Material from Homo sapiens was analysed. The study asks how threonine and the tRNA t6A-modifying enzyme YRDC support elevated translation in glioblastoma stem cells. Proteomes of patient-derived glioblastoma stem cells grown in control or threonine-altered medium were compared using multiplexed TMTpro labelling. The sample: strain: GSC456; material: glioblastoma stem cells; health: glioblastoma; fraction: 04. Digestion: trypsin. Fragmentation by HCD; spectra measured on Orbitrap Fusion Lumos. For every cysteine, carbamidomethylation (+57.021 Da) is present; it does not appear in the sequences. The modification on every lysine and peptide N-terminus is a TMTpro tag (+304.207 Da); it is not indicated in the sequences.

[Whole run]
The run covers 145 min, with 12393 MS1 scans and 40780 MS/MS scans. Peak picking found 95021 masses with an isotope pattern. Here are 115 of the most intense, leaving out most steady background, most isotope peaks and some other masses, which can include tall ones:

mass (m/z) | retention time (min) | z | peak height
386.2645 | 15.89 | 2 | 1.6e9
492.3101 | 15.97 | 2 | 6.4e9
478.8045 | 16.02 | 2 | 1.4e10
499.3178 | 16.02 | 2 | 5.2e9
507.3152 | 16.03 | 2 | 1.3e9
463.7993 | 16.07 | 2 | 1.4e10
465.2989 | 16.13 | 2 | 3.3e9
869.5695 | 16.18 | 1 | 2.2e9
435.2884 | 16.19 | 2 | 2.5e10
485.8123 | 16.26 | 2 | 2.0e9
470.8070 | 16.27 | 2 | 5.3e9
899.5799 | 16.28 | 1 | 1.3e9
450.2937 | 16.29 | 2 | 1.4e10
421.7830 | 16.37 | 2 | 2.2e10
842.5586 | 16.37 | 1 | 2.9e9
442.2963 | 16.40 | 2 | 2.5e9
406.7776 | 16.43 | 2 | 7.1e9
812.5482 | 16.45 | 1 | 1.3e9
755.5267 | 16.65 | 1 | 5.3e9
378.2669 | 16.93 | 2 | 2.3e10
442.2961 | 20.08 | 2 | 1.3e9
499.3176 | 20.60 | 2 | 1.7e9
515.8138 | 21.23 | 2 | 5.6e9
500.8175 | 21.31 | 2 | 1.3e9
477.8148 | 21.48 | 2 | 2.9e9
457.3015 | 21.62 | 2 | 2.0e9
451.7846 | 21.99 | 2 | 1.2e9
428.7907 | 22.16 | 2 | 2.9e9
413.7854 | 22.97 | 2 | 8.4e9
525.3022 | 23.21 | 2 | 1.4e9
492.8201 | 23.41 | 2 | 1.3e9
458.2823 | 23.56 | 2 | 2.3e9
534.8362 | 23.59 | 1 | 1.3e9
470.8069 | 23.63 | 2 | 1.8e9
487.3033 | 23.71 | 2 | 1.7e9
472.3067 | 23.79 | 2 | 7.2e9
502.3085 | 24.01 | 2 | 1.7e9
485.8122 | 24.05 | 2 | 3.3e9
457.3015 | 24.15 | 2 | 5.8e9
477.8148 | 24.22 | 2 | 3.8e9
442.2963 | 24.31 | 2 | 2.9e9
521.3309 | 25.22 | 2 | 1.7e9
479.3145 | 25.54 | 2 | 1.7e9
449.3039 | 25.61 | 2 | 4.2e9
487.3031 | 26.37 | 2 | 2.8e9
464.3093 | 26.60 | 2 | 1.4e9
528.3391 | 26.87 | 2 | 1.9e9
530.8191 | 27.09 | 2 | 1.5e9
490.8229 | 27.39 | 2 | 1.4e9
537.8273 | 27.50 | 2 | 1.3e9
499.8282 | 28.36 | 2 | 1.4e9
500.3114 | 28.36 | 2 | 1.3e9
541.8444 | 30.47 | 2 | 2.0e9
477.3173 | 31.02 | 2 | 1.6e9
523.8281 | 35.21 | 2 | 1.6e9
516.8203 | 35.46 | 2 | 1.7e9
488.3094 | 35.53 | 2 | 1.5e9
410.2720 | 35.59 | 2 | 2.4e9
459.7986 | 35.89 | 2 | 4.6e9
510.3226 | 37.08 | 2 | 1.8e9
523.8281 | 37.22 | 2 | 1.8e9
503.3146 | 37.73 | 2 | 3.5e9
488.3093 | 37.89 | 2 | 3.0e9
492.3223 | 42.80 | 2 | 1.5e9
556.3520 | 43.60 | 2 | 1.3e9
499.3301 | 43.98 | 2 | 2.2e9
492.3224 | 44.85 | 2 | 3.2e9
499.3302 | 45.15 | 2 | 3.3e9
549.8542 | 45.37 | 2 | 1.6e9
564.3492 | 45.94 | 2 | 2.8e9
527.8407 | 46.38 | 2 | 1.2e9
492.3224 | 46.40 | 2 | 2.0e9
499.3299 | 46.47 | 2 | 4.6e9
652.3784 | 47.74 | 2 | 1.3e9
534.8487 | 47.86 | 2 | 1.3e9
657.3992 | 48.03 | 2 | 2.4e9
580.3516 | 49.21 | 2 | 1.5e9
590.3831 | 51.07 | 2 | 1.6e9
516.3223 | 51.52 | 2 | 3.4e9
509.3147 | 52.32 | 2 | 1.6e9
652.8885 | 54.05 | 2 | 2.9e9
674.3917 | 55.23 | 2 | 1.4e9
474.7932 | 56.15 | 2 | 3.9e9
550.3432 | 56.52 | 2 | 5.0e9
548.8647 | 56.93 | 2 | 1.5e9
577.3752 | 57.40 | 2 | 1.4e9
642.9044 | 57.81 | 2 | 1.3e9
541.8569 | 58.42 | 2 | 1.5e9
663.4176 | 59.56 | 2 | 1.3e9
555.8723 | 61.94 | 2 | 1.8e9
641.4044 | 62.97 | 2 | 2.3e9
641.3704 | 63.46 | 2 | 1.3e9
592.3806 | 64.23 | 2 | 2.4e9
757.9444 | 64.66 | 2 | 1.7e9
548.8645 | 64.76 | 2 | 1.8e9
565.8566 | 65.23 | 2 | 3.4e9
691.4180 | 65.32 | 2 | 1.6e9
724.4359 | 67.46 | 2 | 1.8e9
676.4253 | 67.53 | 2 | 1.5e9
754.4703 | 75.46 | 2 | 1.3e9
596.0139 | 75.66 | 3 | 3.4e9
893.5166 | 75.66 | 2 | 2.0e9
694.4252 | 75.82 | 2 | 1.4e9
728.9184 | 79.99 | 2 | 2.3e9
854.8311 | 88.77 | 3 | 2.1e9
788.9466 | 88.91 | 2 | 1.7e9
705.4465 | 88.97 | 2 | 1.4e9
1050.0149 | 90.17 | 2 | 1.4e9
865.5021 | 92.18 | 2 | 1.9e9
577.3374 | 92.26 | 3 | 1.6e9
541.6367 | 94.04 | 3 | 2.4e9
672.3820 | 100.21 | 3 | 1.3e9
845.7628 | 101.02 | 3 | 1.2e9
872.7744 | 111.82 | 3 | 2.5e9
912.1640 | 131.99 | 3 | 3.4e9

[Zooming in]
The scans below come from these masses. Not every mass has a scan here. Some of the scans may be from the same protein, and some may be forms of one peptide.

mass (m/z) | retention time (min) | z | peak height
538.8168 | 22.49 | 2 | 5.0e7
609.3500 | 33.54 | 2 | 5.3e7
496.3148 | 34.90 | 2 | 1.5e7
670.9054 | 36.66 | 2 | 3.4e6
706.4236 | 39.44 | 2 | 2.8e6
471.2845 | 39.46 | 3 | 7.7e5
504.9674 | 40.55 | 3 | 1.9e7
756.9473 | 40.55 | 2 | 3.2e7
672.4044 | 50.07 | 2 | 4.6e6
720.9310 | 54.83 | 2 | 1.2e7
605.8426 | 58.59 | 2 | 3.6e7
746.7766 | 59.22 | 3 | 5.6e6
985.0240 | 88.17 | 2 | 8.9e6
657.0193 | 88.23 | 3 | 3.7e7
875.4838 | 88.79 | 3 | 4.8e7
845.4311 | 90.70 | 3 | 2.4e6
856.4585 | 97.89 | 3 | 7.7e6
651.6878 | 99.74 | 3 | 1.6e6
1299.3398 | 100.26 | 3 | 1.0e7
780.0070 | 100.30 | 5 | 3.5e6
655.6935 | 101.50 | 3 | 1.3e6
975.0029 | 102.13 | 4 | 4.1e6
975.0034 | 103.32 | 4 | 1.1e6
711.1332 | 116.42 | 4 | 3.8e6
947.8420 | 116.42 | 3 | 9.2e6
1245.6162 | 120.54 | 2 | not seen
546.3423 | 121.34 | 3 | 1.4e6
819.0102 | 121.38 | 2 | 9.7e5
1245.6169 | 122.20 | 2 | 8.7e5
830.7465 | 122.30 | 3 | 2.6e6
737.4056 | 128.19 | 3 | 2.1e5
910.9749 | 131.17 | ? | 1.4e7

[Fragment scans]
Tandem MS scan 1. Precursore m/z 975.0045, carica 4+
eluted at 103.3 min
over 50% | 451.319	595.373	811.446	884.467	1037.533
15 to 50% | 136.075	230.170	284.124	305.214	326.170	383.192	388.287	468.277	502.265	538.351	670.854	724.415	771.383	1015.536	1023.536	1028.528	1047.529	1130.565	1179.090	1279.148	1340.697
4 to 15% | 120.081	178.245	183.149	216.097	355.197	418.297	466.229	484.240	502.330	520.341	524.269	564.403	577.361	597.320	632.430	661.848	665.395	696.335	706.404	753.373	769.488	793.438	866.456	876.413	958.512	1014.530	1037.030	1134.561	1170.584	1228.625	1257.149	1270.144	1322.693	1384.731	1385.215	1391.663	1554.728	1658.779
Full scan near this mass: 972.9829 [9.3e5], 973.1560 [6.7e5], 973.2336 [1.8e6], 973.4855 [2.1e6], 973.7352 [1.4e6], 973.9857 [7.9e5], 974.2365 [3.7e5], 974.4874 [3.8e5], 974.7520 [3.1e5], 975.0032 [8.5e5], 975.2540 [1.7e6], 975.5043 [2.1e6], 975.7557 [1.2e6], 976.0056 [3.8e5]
Peptide call: YESSLYSQEYSKPADVTPLN(+0.98)GFSEGSK, very high, 99%
Marked peaks:
imm(F) 120.081
imm(Y) 136.075
SQ internal 216.097
PAD internal 284.124
tag ion 305.214
PLN(+0.98) internal 326.170
PADV internal 383.192
y1 451.319
b1 468.277
PADVT internal 484.240
y2-H2O 520.341
y2 538.351
y3-H2O 577.361
y3 595.373
b2 597.320
y10-H2O 2+ 661.848
y10 2+ 670.854
y4-H2O 706.404
y4 724.415
b4-H2O 753.373
b4 771.383
y5-H2O 793.438
y5 811.446
b5-H2O 866.456
b5 884.467
y6 958.512
y7 1015.536
b12-H2O 2+ 1028.528
b12 2+ 1037.533
b6 1047.529
y8 1130.565
b7 1134.561
b15-NH3 2+ 1170.584
b15 2+ 1179.090
b16 2+ 1228.625
b17-H2O 2+ 1270.144
b17 2+ 1279.148
y10-H2O 1322.693
y10 1340.697
b9 1391.663
b10 1554.728

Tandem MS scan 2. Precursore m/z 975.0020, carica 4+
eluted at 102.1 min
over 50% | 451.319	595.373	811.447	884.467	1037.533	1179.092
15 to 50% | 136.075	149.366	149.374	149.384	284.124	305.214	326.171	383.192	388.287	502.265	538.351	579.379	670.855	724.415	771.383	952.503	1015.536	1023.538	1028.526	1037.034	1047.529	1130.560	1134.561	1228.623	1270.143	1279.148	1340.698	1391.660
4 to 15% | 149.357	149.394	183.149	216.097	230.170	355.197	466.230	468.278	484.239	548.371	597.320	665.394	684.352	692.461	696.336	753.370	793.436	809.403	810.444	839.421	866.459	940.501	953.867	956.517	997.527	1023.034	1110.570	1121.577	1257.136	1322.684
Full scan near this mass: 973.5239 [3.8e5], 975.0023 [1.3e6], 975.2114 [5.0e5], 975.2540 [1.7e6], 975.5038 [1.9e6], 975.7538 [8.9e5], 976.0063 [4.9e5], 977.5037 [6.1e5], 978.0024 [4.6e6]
The same precursor as scan 1. The peaks in common include that scan's y2, y3, y4, y5, y7, y8, y10 and y10 2+.
Peptide call: YESSLYSQEYSKPADVTPLN(+0.98)GFSEGSK, high, 90%
Marked peaks:
imm(Y) 136.075
SQ internal 216.097
PAD internal 284.124
tag ion 305.214
PLN(+0.98) internal 326.171
PADV internal 383.192
y1 451.319
b1 468.278
PADVT internal 484.239
y2 538.351
y3 595.373
b2 597.320
y10 2+ 670.855
b3 684.352
y4 724.415
b4-H2O 753.370
b4 771.383
y5-H2O 793.436
y5 811.447
b5-H2O 866.459
b5 884.467
y6-H2O 940.501
y7-H2O 997.527
y7 1015.536
b12-H2O 2+ 1028.526
b12 2+ 1037.533
b6 1047.529
b14 2+ 1121.577
y8 1130.560
b7 1134.561
b15 2+ 1179.092
b16 2+ 1228.623
b17-H2O 2+ 1270.143
b17 2+ 1279.148
y10-H2O 1322.684
y10 1340.698
b9 1391.660

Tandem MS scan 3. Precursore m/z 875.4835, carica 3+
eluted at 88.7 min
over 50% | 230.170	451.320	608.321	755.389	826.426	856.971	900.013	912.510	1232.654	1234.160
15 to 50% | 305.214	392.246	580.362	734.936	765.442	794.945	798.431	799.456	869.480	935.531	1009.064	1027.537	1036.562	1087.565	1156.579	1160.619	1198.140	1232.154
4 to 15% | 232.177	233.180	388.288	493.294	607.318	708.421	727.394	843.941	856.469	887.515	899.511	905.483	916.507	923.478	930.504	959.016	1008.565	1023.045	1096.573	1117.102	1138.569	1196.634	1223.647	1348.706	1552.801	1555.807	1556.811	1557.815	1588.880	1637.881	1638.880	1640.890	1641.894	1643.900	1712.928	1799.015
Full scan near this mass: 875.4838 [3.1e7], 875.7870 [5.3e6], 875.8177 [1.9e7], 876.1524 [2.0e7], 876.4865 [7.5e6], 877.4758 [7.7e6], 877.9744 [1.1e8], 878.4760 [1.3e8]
Peptide call: STDFAPIKEDFGQEK, very high, 99%
Marked peaks:
tag ion 305.214
b1 392.246
y1 451.320
b2 493.294
y2 580.362
b3 608.321
y3 708.421
a4 727.394
b8 2+ 734.936
b4 755.389
y4 765.442
y8 2+ 794.945
a5 798.431
b9 2+ 799.456
b5 826.426
b10 2+ 856.971
precursor-H2O 3+ 869.480
PIKED internal 887.515
y10 2+ 900.013
y5 912.510
b6 923.478
b11 2+ 930.504
y11 2+ 935.531
b12 2+ 959.016
a7 1008.565
y12 2+ 1009.064
b13 2+ 1023.045
y6 1027.537
b7 1036.562
b14 2+ 1087.565
y14 2+ 1117.102
y7-H2O 1138.569
y7 1156.579
y8 1588.880
b10 1712.928
y10 1799.015

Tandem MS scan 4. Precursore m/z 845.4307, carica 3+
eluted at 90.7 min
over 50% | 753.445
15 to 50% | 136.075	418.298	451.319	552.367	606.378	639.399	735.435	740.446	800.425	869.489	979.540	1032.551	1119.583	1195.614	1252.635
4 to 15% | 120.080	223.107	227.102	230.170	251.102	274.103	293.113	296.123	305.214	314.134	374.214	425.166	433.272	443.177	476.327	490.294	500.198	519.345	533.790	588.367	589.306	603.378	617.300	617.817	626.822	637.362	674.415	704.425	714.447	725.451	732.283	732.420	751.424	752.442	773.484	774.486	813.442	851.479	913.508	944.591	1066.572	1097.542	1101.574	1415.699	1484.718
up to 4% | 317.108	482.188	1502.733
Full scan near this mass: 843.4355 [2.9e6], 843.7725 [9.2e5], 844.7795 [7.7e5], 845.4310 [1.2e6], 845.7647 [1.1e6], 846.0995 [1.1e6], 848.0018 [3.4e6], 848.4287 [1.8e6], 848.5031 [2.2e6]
Peptide call: ITSFPESEGYSYETSTK, very high, 99%
Marked peaks:
imm(F) 120.080
imm(Y) 136.075
YS-CO internal 223.107
PE internal 227.102
YS internal 251.102
SEG internal 274.103
YE internal 293.113
PES-H2O internal 296.123
tag ion 305.214
PES internal 314.134
b1 418.298
PESE internal 443.177
y1 451.319
PESEG internal 500.198
b2 519.345
y2 552.367
b3-H2O 588.367
b3 606.378
y3 639.399
a4 725.451
b4-H2O 735.435
y4 740.446
b4 753.445
y5-H2O 851.479
y5 869.489
b6 979.540
y6 1032.551
b7 1066.572
y7-H2O 1101.574
y7 1119.583
b8 1195.614
b9 1252.635
b10 1415.699
b11-H2O 1484.718
b11 1502.733

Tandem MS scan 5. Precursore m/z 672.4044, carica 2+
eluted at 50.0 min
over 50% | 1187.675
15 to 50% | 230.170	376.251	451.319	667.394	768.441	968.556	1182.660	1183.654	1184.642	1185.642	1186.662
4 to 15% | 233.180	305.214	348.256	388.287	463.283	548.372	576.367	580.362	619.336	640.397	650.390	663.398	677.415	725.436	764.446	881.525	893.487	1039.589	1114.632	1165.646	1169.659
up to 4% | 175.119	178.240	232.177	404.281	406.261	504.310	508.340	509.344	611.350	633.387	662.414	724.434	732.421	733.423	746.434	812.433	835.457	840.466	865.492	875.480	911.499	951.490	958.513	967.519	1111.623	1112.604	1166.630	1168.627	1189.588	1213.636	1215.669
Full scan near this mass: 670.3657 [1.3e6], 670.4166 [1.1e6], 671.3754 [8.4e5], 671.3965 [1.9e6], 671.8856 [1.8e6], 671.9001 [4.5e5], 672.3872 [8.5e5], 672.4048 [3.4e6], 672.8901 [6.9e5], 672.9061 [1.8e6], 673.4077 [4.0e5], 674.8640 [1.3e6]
Peptide call: ASLTSEK, very high, 99%
Marked peaks:
tag ion 305.214
a1 348.256
b1 376.251
y1 451.319
b2 463.283
a3 548.372
b3 576.367
y2 580.362
precursor-H2O 2+ 663.398
y3 667.394
b4 677.415
b5-H2O 746.434
b5 764.446
y4 768.441
a6 865.492
b6-H2O 875.480
y5 881.525
b6 893.487
y6 968.556

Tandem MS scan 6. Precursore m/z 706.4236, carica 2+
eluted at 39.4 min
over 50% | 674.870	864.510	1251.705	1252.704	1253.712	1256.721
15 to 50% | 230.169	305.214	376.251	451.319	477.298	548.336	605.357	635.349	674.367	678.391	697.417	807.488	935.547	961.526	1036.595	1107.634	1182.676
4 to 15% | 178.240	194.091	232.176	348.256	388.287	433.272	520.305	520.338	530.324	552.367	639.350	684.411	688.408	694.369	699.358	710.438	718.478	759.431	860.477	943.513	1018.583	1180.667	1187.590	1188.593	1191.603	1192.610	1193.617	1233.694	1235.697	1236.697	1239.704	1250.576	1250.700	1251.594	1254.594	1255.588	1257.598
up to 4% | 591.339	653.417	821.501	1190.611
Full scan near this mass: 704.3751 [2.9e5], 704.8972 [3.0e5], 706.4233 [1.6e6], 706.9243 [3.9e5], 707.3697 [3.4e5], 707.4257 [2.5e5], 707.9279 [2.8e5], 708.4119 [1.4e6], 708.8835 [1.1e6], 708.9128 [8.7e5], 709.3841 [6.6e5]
Peptide call: ATAGPGTTK, very high, 99%
Marked peaks:
tag ion 305.214
a1 348.256
b1 376.251
y1 451.319
b2 477.298
a3 520.338
b3-H2O 530.324
b3 548.336
y2 552.367
b4 605.357
y3 653.417
precursor-H2O 2+ 697.417
y4 710.438
b6 759.431
y5 807.488
b7 860.477
y6 864.510
y7 935.547
b8-H2O 943.513
b8 961.526
y8-H2O 1018.583
y8 1036.595

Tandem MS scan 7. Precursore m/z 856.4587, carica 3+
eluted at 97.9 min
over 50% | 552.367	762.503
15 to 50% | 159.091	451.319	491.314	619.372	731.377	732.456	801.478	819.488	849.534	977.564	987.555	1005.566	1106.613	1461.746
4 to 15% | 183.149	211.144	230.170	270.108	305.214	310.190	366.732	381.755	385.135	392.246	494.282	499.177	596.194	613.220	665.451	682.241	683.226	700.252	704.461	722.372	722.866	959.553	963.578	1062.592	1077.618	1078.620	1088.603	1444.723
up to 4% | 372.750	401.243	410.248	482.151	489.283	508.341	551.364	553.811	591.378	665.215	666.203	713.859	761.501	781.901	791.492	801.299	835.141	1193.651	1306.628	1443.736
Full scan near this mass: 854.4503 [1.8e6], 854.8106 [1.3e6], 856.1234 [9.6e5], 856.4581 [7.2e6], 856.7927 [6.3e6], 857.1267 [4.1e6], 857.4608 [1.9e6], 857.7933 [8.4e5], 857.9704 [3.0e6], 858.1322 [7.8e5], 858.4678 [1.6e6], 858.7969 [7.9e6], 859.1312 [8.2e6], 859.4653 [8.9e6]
Peptide call: SVQLSWTPGDDNNSPITK, very high, 99%
Marked peaks:
imm(W) 159.091
PI-CO internal 183.149
PI internal 211.144
PGD internal 270.108
tag ion 305.214
y4-H2O 2+ 372.750
y4 2+ 381.755
PGDD internal 385.135
b1 392.246
y1 451.319
b2 491.314
PGDDN internal 499.177
y2 552.367
a3 591.378
PGDDNN internal 613.220
b3 619.372
y3 665.451
a4 704.461
y11-H2O 2+ 722.372
y11-NH3 2+ 722.866
y11 2+ 731.377
b4 732.456
y4 762.503
y12 2+ 781.901
a5 791.492
b5-H2O 801.478
b5 819.488
y5 849.534
y6 963.578
b6-H2O 987.555
b6 1005.566
y7 1077.618
a7 1078.620
b7-H2O 1088.603
b7 1106.613
y11-H2O 1443.736
y11-NH3 1444.723
y11 1461.746

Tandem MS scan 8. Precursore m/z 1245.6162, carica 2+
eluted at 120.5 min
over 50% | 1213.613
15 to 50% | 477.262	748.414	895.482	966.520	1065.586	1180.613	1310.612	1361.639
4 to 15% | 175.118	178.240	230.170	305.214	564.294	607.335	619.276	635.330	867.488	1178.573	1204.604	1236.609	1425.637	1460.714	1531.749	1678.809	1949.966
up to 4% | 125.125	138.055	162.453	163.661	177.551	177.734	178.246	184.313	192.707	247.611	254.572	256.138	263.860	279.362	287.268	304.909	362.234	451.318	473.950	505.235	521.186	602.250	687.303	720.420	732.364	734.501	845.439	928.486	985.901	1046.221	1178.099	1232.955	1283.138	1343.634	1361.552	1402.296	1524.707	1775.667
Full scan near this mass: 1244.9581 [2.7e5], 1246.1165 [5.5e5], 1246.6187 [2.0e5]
Peptide call: GDSALFAVN(+0.98)GFNM(+15.99)LINGGSER, very high, 99%
Marked peaks:
y1 175.118
tag ion 305.214
b1 362.234
b2 477.262
y5 505.235
b3 564.294
y6-NH3 602.250
a4 607.335
y6 619.276
b4 635.330
a5 720.420
y7 732.364
b5 748.414
y8 845.439
a6 867.488
b6 895.482
y9-CH4SO 928.486
b7 966.520
b8 1065.586
b9 1180.613
precursor-CH4SO 2+ 1213.613
precursor-H2O 2+ 1236.609
y12 1310.612
y13-CH4SO 1361.639
y13 1425.637
y14-CH4SO 1460.714
y14 1524.707
y15-CH4SO 1531.749
y16-CH4SO 1678.809
y19-CH4SO 1949.966

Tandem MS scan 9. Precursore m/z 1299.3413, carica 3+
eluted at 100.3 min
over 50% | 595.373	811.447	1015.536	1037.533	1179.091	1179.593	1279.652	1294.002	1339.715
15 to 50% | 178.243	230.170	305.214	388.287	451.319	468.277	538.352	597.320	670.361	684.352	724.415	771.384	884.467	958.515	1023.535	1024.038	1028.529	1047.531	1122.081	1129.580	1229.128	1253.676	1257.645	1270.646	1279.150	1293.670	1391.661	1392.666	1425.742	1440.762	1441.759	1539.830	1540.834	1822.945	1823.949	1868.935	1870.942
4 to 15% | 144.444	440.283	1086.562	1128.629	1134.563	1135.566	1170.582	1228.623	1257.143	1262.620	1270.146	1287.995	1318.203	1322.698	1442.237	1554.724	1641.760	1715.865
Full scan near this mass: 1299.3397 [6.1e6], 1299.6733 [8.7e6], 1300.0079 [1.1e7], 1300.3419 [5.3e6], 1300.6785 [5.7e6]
Against scan 2, this peptide measures about 0.98 Da lighter. The peaks in common include that scan's b16 2+, b17 2+, y1, y2, y3, y4, y5 and y7. Shifted by that mass, divided by the ion's charge: that scan's y8 to 1129.580, y10 to 1339.715, y10 2+ to 670.361.
Peptide call: YESSLYSQEYSKPADVTPLNGFSEGSK, very high, 99%
Marked peaks:
tag ion 305.214
a1 440.283
y1 451.319
b1 468.277
y2 538.352
y3 595.373
b2 597.320
y10 2+ 670.361
b3 684.352
y4 724.415
b4 771.384
y5 811.447
b5 884.467
y6 958.515
y7 1015.536
b12-H2O 2+ 1028.529
b12 2+ 1037.533
b6 1047.531
y8 1129.580
b7 1134.563
b7 13C 1135.566
b15-NH3 2+ 1170.582
b15 2+ 1179.091
b15 2+ 13C 1179.593
b16 2+ 1228.623
b16 2+ 13C 1229.128
b8 1262.620
b17-H2O 2+ 1270.146
b17-NH3 2+ 1270.646
b17 2+ 1279.150
b17 2+ 13C 1279.652
precursor-NH3 3+ 1293.670
y10-NH3 1322.698
y10 1339.715
b9 1391.661
b9 13C 1392.666
y11 1440.762
y11 13C 1441.759
y12 1539.830
y12 13C 1540.834
b10 1554.724
b11 1641.760
y15 1822.945
y15 13C 1823.949

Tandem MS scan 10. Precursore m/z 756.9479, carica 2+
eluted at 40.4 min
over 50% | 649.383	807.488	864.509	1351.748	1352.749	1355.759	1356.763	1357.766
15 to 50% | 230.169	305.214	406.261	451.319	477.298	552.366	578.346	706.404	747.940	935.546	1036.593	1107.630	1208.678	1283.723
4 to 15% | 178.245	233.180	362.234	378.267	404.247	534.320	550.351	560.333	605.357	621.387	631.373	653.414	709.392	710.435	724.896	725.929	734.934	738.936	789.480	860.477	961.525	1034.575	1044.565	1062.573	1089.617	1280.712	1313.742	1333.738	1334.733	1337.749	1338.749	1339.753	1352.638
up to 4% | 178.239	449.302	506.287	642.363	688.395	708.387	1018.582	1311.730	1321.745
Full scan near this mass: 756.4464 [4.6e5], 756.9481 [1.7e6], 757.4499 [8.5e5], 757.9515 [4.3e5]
Relative to scan 6, the neutral mass is about 101.05 Da heavier. Recurring here: that scan's y1, y2, y3, y4, y5, y6, y7 and y8. Shifted by that mass: scan 6's b1 to 477.298 (b2 here), b2 to 578.346 (b3 here), b3 to 649.383 (b4 here), b4 to 706.404 (b5 here), b6 to 860.477 (b7 here).
Peptide call: TATAGPGTTK, very high, 99%
Marked peaks:
tag ion 305.214
a1 378.267
y5 2+ 404.247
b1 406.261
a2 449.302
y1 451.319
b2 477.298
a3 550.351
y2 552.366
b3-H2O 560.333
b3 578.346
a4 621.387
b4-H2O 631.373
b4 649.383
y3 653.414
b5-H2O 688.395
b5 706.404
y4 710.435
precursor-H2O 2+ 747.940
y5-H2O 789.480
y5 807.488
b7 860.477
y6 864.509
y7 935.546
b8 961.525
y8-H2O 1018.582
a9 1034.575
y8 1036.593
b9-H2O 1044.565
b9 1062.573
y9-H2O 1089.617
y9 1107.630

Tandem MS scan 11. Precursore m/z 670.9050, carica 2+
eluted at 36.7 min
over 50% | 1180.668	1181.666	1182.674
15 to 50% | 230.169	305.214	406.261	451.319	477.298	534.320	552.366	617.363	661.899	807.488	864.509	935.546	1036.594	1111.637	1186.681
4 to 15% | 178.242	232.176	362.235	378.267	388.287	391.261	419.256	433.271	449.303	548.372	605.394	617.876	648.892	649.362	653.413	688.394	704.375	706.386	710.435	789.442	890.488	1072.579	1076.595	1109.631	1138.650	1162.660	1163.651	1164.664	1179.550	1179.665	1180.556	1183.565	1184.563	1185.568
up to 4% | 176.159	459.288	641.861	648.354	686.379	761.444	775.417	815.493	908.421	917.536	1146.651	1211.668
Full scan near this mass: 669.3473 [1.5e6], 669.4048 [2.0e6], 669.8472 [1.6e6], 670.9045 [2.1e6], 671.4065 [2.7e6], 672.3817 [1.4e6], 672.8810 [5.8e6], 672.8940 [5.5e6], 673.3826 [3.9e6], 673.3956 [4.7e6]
Compared with scan 6, this peptide measures about 71.04 Da lighter. The peaks in common include that scan's y1, y2, y3, y4, y5, y6 and y7. Shifted by that mass: that scan's b2 to 406.261 (b1 here), b3 to 477.298 (b2 here), b4 to 534.320 (b3 here), b6 to 688.394 (b5 here), b7 to 789.442 (b6 here).
Peptide call: TAGPGTTK, very high, 99%
Marked peaks:
tag ion 305.214
a1 378.267
b1 406.261
a2 449.303
y1 451.319
b2-H2O 459.288
b2 477.298
b3 534.320
y2 552.366
y3 653.413
precursor-H2O 2+ 661.899
b5 688.394
y4 710.435
a6 761.444
b6 789.442
y5 807.488
y6 864.509
b7 890.488
y7-H2O 917.536
y7 935.546

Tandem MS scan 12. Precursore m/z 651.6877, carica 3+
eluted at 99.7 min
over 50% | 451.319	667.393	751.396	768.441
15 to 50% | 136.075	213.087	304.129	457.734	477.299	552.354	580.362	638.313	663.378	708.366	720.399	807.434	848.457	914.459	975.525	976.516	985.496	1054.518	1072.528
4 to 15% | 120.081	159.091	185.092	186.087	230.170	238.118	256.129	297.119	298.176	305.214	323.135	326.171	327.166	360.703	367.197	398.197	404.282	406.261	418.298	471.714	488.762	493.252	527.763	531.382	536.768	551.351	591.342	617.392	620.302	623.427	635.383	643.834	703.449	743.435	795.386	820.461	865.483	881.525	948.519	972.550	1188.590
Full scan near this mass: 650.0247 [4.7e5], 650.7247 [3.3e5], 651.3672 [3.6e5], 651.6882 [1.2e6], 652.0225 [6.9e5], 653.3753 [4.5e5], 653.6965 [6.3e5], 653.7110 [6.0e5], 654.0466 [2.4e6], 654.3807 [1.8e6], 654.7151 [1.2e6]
Relative to scan 5, this peptide measures about 609.25 Da heavier. Shared peaks include that scan's y1, y2, y3, y4 and y5. Moved by the same mass: that scan's b1 to 985.496 (b6 here), b2 to 1072.528 (b7 here).
Peptide call: DMSLYASLTSEK, very high, 99%
Marked peaks:
imm(Y) 136.075
tag ion 305.214
y1 451.319
y2 580.362
b3-H2O 620.302
b3 638.313
y3 667.393
b4 751.396
y4 768.441
y5 881.525
b5 914.459
b6 985.496
b7-H2O 1054.518
b7 1072.528

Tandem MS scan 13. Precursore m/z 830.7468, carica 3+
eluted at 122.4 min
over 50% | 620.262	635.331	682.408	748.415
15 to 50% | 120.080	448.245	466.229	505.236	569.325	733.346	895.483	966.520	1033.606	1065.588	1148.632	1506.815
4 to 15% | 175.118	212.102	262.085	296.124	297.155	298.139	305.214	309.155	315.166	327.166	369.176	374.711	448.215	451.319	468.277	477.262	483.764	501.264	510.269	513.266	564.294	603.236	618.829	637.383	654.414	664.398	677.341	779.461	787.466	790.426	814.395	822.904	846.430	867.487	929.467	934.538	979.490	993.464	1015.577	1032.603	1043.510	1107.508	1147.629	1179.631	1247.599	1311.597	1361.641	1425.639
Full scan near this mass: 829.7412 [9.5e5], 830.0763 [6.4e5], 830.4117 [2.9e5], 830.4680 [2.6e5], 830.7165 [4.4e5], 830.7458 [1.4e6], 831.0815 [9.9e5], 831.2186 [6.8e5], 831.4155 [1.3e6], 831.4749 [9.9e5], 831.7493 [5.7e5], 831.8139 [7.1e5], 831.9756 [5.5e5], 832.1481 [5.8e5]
Same neutral mass as scan 8, at another charge, but 2 min later. A modification may sit on another residue here, which would move the fragments between the two sites. Recurring here: that scan's b4, b5, b6, b7, b8, y1, y5 and y13.
Peptide call: GDSALFAVNGFNM(+15.99)LIN(+0.98)GGSER, very high, 99%
Marked peaks:
imm(F) 120.080
y1 175.118
NM(+15.99) internal 262.085
tag ion 305.214
y4 448.215
b2 477.262
y5 505.236
b3 564.294
y6-NH3 603.236
y6 620.262
b4 635.331
y7 733.346
b5 748.415
y8 846.430
a6 867.487
b6 895.483
y9-CH4SO 929.467
b7 966.520
y9 993.464
y10-CH4SO 1043.510
b8 1065.588
y10 1107.508
b9 1179.631
y12-CH4SO 1247.599
y12 1311.597
y13-CH4SO 1361.641
y13 1425.639

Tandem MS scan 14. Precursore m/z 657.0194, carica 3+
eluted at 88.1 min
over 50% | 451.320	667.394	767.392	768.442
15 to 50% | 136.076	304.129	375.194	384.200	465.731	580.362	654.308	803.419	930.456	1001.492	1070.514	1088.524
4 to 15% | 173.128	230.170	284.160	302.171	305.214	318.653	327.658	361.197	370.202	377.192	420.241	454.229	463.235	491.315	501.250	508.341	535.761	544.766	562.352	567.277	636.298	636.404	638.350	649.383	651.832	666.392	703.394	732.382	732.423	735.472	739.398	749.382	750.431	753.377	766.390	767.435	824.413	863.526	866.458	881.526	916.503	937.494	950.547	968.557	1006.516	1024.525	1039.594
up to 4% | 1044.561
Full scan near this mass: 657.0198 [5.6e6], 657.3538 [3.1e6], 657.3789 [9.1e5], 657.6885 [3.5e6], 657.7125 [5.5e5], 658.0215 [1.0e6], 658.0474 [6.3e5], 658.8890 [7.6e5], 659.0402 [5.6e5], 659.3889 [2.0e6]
Compared with scan 12, the neutral mass is about 16.00 Da heavier. Recurring here: that scan's y1, y2, y3, y4 and y5. Moved by the same mass: that scan's b3 to 654.308, b4 to 767.392, b5 to 930.456, b6 to 1001.492, b7 to 1088.524.
Peptide call: DM(+15.99)SLYASLTSEK, very high, 99%
Marked peaks:
imm(Y) 136.076
SLT-H2O internal 284.160
SLT internal 302.171
tag ion 305.214
b1 420.241
y1 451.320
y2-H2O 562.352
b2 567.277
y2 580.362
b3-H2O 636.298
y3-H2O 649.383
b3 654.308
y3 667.394
b4-CH4SO 703.394
a4 739.398
b4-H2O 749.382
y4-H2O 750.431
b4 767.392
y4 768.442
b5-CH4SO 866.458
y5 881.526
b5 930.456
b6-CH4SO 937.494
y6-H2O 950.547
y6 968.557
b6 1001.492
b7-CH4SO 1024.525
y7 1039.594
b7-H2O 1070.514
b7 1088.524

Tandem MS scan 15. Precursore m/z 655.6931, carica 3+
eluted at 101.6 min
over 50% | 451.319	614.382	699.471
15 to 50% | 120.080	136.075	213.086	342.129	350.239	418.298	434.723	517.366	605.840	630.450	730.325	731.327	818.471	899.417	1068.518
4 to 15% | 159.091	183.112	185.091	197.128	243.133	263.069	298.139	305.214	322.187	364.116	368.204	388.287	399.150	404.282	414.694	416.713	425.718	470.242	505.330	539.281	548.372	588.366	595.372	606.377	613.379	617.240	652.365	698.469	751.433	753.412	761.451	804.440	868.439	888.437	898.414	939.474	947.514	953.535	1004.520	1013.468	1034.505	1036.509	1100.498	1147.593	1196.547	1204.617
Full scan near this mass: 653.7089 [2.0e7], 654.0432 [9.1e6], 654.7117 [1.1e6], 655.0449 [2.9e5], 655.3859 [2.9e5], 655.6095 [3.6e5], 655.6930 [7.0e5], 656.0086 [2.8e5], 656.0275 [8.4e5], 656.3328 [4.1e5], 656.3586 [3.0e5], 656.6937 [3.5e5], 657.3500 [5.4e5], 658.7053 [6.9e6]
Peptide call: LVICP(+15.99)DEGFYK, moderate, 75%; alternatively other, very low, 25%
Marked peaks:
imm(F) 120.080
imm(Y) 136.075
tag ion 305.214
b1 418.298
y1 451.319
b2 517.366
y2 614.382
b3 630.450
y3 761.451
y4 818.471
y5 947.514
b7 1147.593
b8 1204.617

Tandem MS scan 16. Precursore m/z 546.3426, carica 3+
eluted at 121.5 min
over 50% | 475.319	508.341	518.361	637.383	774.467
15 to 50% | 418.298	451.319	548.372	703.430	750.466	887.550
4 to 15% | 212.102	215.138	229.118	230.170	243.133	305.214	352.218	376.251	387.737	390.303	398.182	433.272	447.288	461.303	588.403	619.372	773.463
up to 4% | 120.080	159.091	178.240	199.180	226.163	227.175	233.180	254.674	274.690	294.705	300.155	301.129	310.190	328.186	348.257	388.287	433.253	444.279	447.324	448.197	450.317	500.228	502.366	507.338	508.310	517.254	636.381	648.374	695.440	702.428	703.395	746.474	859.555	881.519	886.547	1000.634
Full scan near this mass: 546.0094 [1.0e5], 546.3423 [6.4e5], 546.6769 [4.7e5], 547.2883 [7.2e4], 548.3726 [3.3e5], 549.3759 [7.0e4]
Peptide call: AVLDALLEGK, very high, 99%
Marked peaks:
LL-CO internal 199.180
LE-CO internal 215.138
y1 2+ 226.163
LL internal 227.175
LD internal 229.118
LE internal 243.133
y2 2+ 254.674
LDA internal 300.155
tag ion 305.214
y3-H2O 2+ 310.190
VLD internal 328.186
a1 348.257
b1 376.251
a2 447.324
y1 451.319
b2 475.319
y2 508.341
b3 588.403
y3-H2O 619.372
y3 637.383
b4 703.430
a5 746.474
y4 750.466
b5 774.467
a6 859.555
b6 887.550
b7 1000.634

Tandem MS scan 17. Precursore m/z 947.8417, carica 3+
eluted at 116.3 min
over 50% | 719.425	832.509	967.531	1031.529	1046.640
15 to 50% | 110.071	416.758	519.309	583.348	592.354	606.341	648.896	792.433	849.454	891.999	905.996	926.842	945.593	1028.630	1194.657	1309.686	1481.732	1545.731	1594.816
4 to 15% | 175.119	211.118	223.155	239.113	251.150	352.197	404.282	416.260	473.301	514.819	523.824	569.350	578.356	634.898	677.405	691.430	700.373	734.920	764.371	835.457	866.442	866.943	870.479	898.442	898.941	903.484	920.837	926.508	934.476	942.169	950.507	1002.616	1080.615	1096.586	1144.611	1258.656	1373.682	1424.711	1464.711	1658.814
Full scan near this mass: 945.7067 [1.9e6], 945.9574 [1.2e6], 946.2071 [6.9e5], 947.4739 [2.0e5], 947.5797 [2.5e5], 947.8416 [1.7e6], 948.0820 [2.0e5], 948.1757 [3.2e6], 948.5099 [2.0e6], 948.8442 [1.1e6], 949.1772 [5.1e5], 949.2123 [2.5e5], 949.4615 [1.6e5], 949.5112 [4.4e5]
Peptide call: VDSILLTHIGDDNLPGINSM(+15.99)LQR, very high, 99%
Marked peaks:
imm(H) 110.071
y1 175.119
TH-CO internal 211.118
HI-CO internal 223.155
TH internal 239.113
HI internal 251.150
LTH internal 352.197
b1 404.282
y3 416.260
b2 519.309
b8-H2O 2+ 583.348
b8 2+ 592.354
b3 606.341
b9 2+ 648.896
b10 2+ 677.405
a4 691.430
y6-CH4SO 700.373
b4 719.425
b11 2+ 734.920
y6 764.371
b12 2+ 792.433
b5 832.509
b13 2+ 849.454
y16-CH4SO 2+ 866.442
y16-CH4SO 2+ 13C 866.943
y8-CH4SO 870.479
y16 2+ 898.442
y16 2+ 13C 898.941
b14 2+ 905.996
precursor-CH4SO 3+ 926.508
precursor-CH4SO 3+ 13C 926.842
y8 934.476
precursor-NH3 3+ 942.169
b6 945.593
y9-CH4SO 967.531
b7-H2O 1028.630
y9 1031.529
b7 1046.640
y10-CH4SO 1080.615
b18 2+ 1096.586
y10 1144.611
y11-CH4SO 1194.657
y11 1258.656
y12-CH4SO 1309.686
y12 1373.682
y13-CH4SO 1424.711
y14-CH4SO 1481.732
y14 1545.731
y15-CH4SO 1594.816
y15 1658.814

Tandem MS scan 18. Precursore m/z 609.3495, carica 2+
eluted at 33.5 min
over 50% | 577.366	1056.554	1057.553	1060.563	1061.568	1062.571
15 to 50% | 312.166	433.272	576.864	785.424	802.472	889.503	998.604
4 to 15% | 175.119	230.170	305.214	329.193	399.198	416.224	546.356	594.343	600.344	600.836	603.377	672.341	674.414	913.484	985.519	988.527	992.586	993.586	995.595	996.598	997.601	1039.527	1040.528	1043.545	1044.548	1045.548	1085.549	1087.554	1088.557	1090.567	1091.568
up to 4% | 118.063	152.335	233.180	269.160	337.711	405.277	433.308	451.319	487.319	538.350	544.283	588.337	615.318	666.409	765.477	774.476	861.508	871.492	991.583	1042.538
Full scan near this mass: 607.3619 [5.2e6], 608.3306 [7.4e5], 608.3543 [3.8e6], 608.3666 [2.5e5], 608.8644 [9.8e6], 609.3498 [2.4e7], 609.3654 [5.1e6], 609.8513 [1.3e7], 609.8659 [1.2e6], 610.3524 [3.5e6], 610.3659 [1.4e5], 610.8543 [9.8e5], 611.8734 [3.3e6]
Peptide call: QLGAQSPGR, very high, 99%
Marked peaks:
y1 175.119
tag ion 305.214
y3-NH3 312.166
y3 329.193
y4-NH3 399.198
a1 405.277
y4 416.224
b1 433.272
y5 544.283
b2 546.356
precursor-H2O 2+ 600.344
precursor-NH3 2+ 600.836
b3 603.377
y6 615.318
y7 672.341
b4 674.414
a5 774.476
y8 785.424
b5 802.472
a6 861.508
b6-H2O 871.492
b6 889.503

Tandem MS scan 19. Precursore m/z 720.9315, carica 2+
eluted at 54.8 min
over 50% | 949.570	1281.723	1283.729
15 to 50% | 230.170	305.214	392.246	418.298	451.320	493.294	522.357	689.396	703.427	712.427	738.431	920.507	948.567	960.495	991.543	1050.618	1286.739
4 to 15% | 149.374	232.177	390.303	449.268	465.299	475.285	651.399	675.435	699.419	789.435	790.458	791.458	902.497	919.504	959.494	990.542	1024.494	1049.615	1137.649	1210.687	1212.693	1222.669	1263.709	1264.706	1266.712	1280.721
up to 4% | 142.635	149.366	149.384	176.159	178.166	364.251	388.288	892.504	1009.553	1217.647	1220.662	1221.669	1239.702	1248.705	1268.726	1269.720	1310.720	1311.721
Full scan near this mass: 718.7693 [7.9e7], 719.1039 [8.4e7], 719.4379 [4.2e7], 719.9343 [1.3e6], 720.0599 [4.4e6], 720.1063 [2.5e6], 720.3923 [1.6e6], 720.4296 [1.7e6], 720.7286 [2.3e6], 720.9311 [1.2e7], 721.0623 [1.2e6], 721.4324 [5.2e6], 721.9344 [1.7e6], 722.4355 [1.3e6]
Peptide call: STPLSEAK, very high, 99%
Marked peaks:
tag ion 305.214
a1 364.251
b1 392.246
y1 451.320
a2 465.299
b2-H2O 475.285
b2 493.294
y2 522.357
y3 651.399
a4 675.435
b4 703.427
y4 738.431
b5 790.458
b6 919.504
y6 948.567
b7 990.542
y7 1049.615

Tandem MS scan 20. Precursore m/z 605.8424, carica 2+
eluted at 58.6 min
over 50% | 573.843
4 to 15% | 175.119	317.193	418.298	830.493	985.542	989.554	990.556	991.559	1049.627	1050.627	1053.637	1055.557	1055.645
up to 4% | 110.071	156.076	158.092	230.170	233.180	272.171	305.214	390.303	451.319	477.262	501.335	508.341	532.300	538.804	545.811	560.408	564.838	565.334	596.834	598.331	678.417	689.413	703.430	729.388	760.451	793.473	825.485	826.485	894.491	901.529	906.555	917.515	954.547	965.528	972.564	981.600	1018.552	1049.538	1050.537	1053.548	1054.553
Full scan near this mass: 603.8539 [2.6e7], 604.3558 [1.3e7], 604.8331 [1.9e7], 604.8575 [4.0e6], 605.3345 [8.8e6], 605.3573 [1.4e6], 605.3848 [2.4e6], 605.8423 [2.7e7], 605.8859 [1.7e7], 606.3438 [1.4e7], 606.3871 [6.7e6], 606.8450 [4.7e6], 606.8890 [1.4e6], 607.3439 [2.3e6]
Peptide call: LM(+15.99)ITDAAR, high, 90%
Marked peaks:
y1-NH3 158.092
y1 175.119
tag ion 305.214
y3 317.193
a1 390.303
b1 418.298
b2-CH4SO 501.335
b2 565.334
precursor-CH4SO 2+ 573.843
precursor-H2O 2+ 596.834
b3 678.417
y7-CH4SO 729.388
b5-CH4SO 830.493
b5 894.491
b6-CH4SO 901.529
b6 965.528
b7-CH4SO 972.564
b7-H2O 1018.552

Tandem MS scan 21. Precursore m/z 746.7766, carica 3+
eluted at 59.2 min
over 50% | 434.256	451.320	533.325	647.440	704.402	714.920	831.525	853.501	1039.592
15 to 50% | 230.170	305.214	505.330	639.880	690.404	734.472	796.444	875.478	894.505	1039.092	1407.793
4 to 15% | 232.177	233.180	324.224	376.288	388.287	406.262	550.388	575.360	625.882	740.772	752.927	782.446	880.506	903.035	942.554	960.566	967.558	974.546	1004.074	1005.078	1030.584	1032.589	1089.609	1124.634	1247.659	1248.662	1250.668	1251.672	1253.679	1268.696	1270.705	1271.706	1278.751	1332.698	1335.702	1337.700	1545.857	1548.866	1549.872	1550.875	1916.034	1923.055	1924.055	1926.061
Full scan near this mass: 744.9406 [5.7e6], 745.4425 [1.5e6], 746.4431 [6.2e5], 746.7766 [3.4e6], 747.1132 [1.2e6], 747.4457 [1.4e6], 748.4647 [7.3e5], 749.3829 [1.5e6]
Peptide call: EVPSKEEPSPVK, very high, 99%
Marked peaks:
tag ion 305.214
y3 2+ 324.224
a1 406.262
b1 434.256
y1 451.320
a2 505.330
b2 533.325
y2 550.388
b5 2+ 575.360
b6 2+ 639.880
y3 647.440
b7 2+ 704.402
y4 734.472
precursor-H2O 3+ 740.772
b8 2+ 752.927
b9 2+ 796.444
y5 831.525
y10 2+ 853.501
PSKEE internal 875.478
b11 2+ 894.505
y11 2+ 903.035
y6-H2O 942.554
y6 960.566
y7 1089.609
b6 1278.751
b7 1407.793

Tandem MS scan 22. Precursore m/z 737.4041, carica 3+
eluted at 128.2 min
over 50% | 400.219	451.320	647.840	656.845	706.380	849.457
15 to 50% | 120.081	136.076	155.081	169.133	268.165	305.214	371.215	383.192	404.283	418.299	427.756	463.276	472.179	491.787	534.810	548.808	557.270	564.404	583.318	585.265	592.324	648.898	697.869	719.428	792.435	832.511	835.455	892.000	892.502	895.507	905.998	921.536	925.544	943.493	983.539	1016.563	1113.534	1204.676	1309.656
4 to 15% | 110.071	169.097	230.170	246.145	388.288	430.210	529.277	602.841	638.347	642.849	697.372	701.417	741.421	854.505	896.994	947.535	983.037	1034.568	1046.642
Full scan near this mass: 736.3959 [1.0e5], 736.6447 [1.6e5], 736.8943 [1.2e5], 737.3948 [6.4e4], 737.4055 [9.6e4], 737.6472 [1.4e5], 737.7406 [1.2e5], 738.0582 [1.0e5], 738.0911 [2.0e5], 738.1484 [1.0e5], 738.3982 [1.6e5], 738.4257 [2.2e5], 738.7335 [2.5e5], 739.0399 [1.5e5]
Relative to scan 17, the neutral mass is about 631.31 Da lighter. The peaks in common include scan 17's b1, b4, b5, b7, b9 2+, b12 2+, b13 2+ and b14 2+. Shifted by that mass: that scan's y9 to 400.219 (y4 here).
Peptide call: VDSILLTHIGDDNLPGIN, very high, 99%
Marked peaks:
imm(H) 110.071
y2 246.145
LPG internal 268.165
tag ion 305.214
y4-NH3 383.192
y4 400.219
b1 404.283
b9 2+ 648.898
b4-H2O 701.417
b4 719.428
b12 2+ 792.435
b5 832.511
b13 2+ 849.457
b14-H2O 2+ 896.994
b14 2+ 905.998
b16 2+ 983.037
b16 2+ 13C 983.539
b7 1046.642

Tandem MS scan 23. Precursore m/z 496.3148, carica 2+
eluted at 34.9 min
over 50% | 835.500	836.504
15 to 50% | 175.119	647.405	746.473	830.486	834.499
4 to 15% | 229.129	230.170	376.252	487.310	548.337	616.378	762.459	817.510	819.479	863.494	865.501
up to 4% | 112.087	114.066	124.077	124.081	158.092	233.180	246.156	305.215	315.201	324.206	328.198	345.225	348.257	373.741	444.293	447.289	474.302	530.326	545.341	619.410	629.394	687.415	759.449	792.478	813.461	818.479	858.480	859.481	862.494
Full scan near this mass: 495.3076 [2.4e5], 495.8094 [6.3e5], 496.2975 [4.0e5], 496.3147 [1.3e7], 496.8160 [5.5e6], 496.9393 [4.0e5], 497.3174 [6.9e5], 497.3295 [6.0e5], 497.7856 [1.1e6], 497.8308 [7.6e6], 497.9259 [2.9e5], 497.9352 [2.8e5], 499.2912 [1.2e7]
Peptide call: AATVVAR, very high, 99%
Marked peaks:
imm(R-NH3) 112.087
y1-NH3 158.092
y1 175.119
y2-NH3 229.129
y2 246.156
tag ion 305.215
y3-NH3 328.198
y3 345.225
a1 348.257
b1 376.252
y4 444.293
b2 447.289
precursor-H2O 2+ 487.310
b3-H2O 530.326
y5 545.341
b3 548.337
y6 616.378
a4 619.410
b4-H2O 629.394
b4 647.405
b5 746.473
b6 817.510

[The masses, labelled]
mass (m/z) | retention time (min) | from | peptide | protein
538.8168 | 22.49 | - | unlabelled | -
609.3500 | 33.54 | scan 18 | QLGAQSPGR | MAP1B (or a close relative)
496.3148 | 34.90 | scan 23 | AATVVAR | PRKAR1B (or a close relative)
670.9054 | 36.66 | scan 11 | TAGPGTTK | MAP1B
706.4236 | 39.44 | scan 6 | ATAGPGTTK | MAP1B
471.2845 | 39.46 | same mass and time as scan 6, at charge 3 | ATAGPGTTK | MAP1B
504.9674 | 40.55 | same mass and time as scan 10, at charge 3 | TATAGPGTTK | MAP1B
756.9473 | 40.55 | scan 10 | TATAGPGTTK | MAP1B
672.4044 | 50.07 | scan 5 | ASLTSEK | MAP1B
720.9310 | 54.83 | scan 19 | STPLSEAK | MAP1B
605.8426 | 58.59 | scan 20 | LM(+15.99)ITDAAR | MAP1B
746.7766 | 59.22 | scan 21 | EVPSKEEPSPVK | MAP1B
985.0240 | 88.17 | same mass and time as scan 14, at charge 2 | DM(+15.99)SLYASLTSEK | MAP1B
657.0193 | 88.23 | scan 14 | DM(+15.99)SLYASLTSEK | MAP1B
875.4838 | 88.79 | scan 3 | STDFAPIKEDFGQEK | MAP1B
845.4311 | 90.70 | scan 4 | ITSFPESEGYSYETSTK | MAP1B
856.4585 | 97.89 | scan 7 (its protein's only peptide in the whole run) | SVQLSWTPGDDNNSPITK | NRCAM (rests on one peptide)
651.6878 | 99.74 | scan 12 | DMSLYASLTSEK | MAP1B
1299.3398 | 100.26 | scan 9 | YESSLYSQEYSKPADVTPLNGFSEGSK | MAP1B
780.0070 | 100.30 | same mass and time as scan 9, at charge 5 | YESSLYSQEYSKPADVTPLNGFSEGSK | MAP1B
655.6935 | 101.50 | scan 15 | LVICP(+15.99)DEGFYK (uncertain) | UBE2M, if the peptide is right
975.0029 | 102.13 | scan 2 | YESSLYSQEYSKPADVTPLN(+0.98)GFSEGSK | MAP1B
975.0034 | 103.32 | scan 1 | YESSLYSQEYSKPADVTPLN(+0.98)GFSEGSK | MAP1B
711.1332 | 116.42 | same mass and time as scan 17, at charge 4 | VDSILLTHIGDDNLPGINSM(+15.99)LQR | MAP1B
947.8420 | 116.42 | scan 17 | VDSILLTHIGDDNLPGINSM(+15.99)LQR | MAP1B
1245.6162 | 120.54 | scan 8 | GDSALFAVN(+0.98)GFNM(+15.99)LINGGSER | MAP1B
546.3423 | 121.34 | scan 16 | AVLDALLEGK | MAP1B (or a close relative)
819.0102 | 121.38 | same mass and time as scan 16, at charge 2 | AVLDALLEGK | MAP1B (or a close relative)
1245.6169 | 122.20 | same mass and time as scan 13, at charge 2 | GDSALFAVNGFNM(+15.99)LIN(+0.98)GGSER | MAP1B
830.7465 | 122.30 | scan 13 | GDSALFAVNGFNM(+15.99)LIN(+0.98)GGSER | MAP1B
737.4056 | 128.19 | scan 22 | VDSILLTHIGDDNLPGIN | MAP1B
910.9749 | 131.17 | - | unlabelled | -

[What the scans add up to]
- Scans 1, 2, 3, 4, 5, 6, 8, 9, 10, 11, 12, 13, 14, 16, 17, 18, 19, 20, 21 and 22: 16 peptides of Microtubule-associated protein 1B (MAP1B, P46821). These scans cover residues 126-133, 270-290, 304-326, 606-617, 743-750, 1071-1079, 1165-1191, 1462-1476, 1758-1769, 2014-2030, 2334-2343 and 2400-2409 of its 2468 residues. 2 of the peptides could also come from a close relative.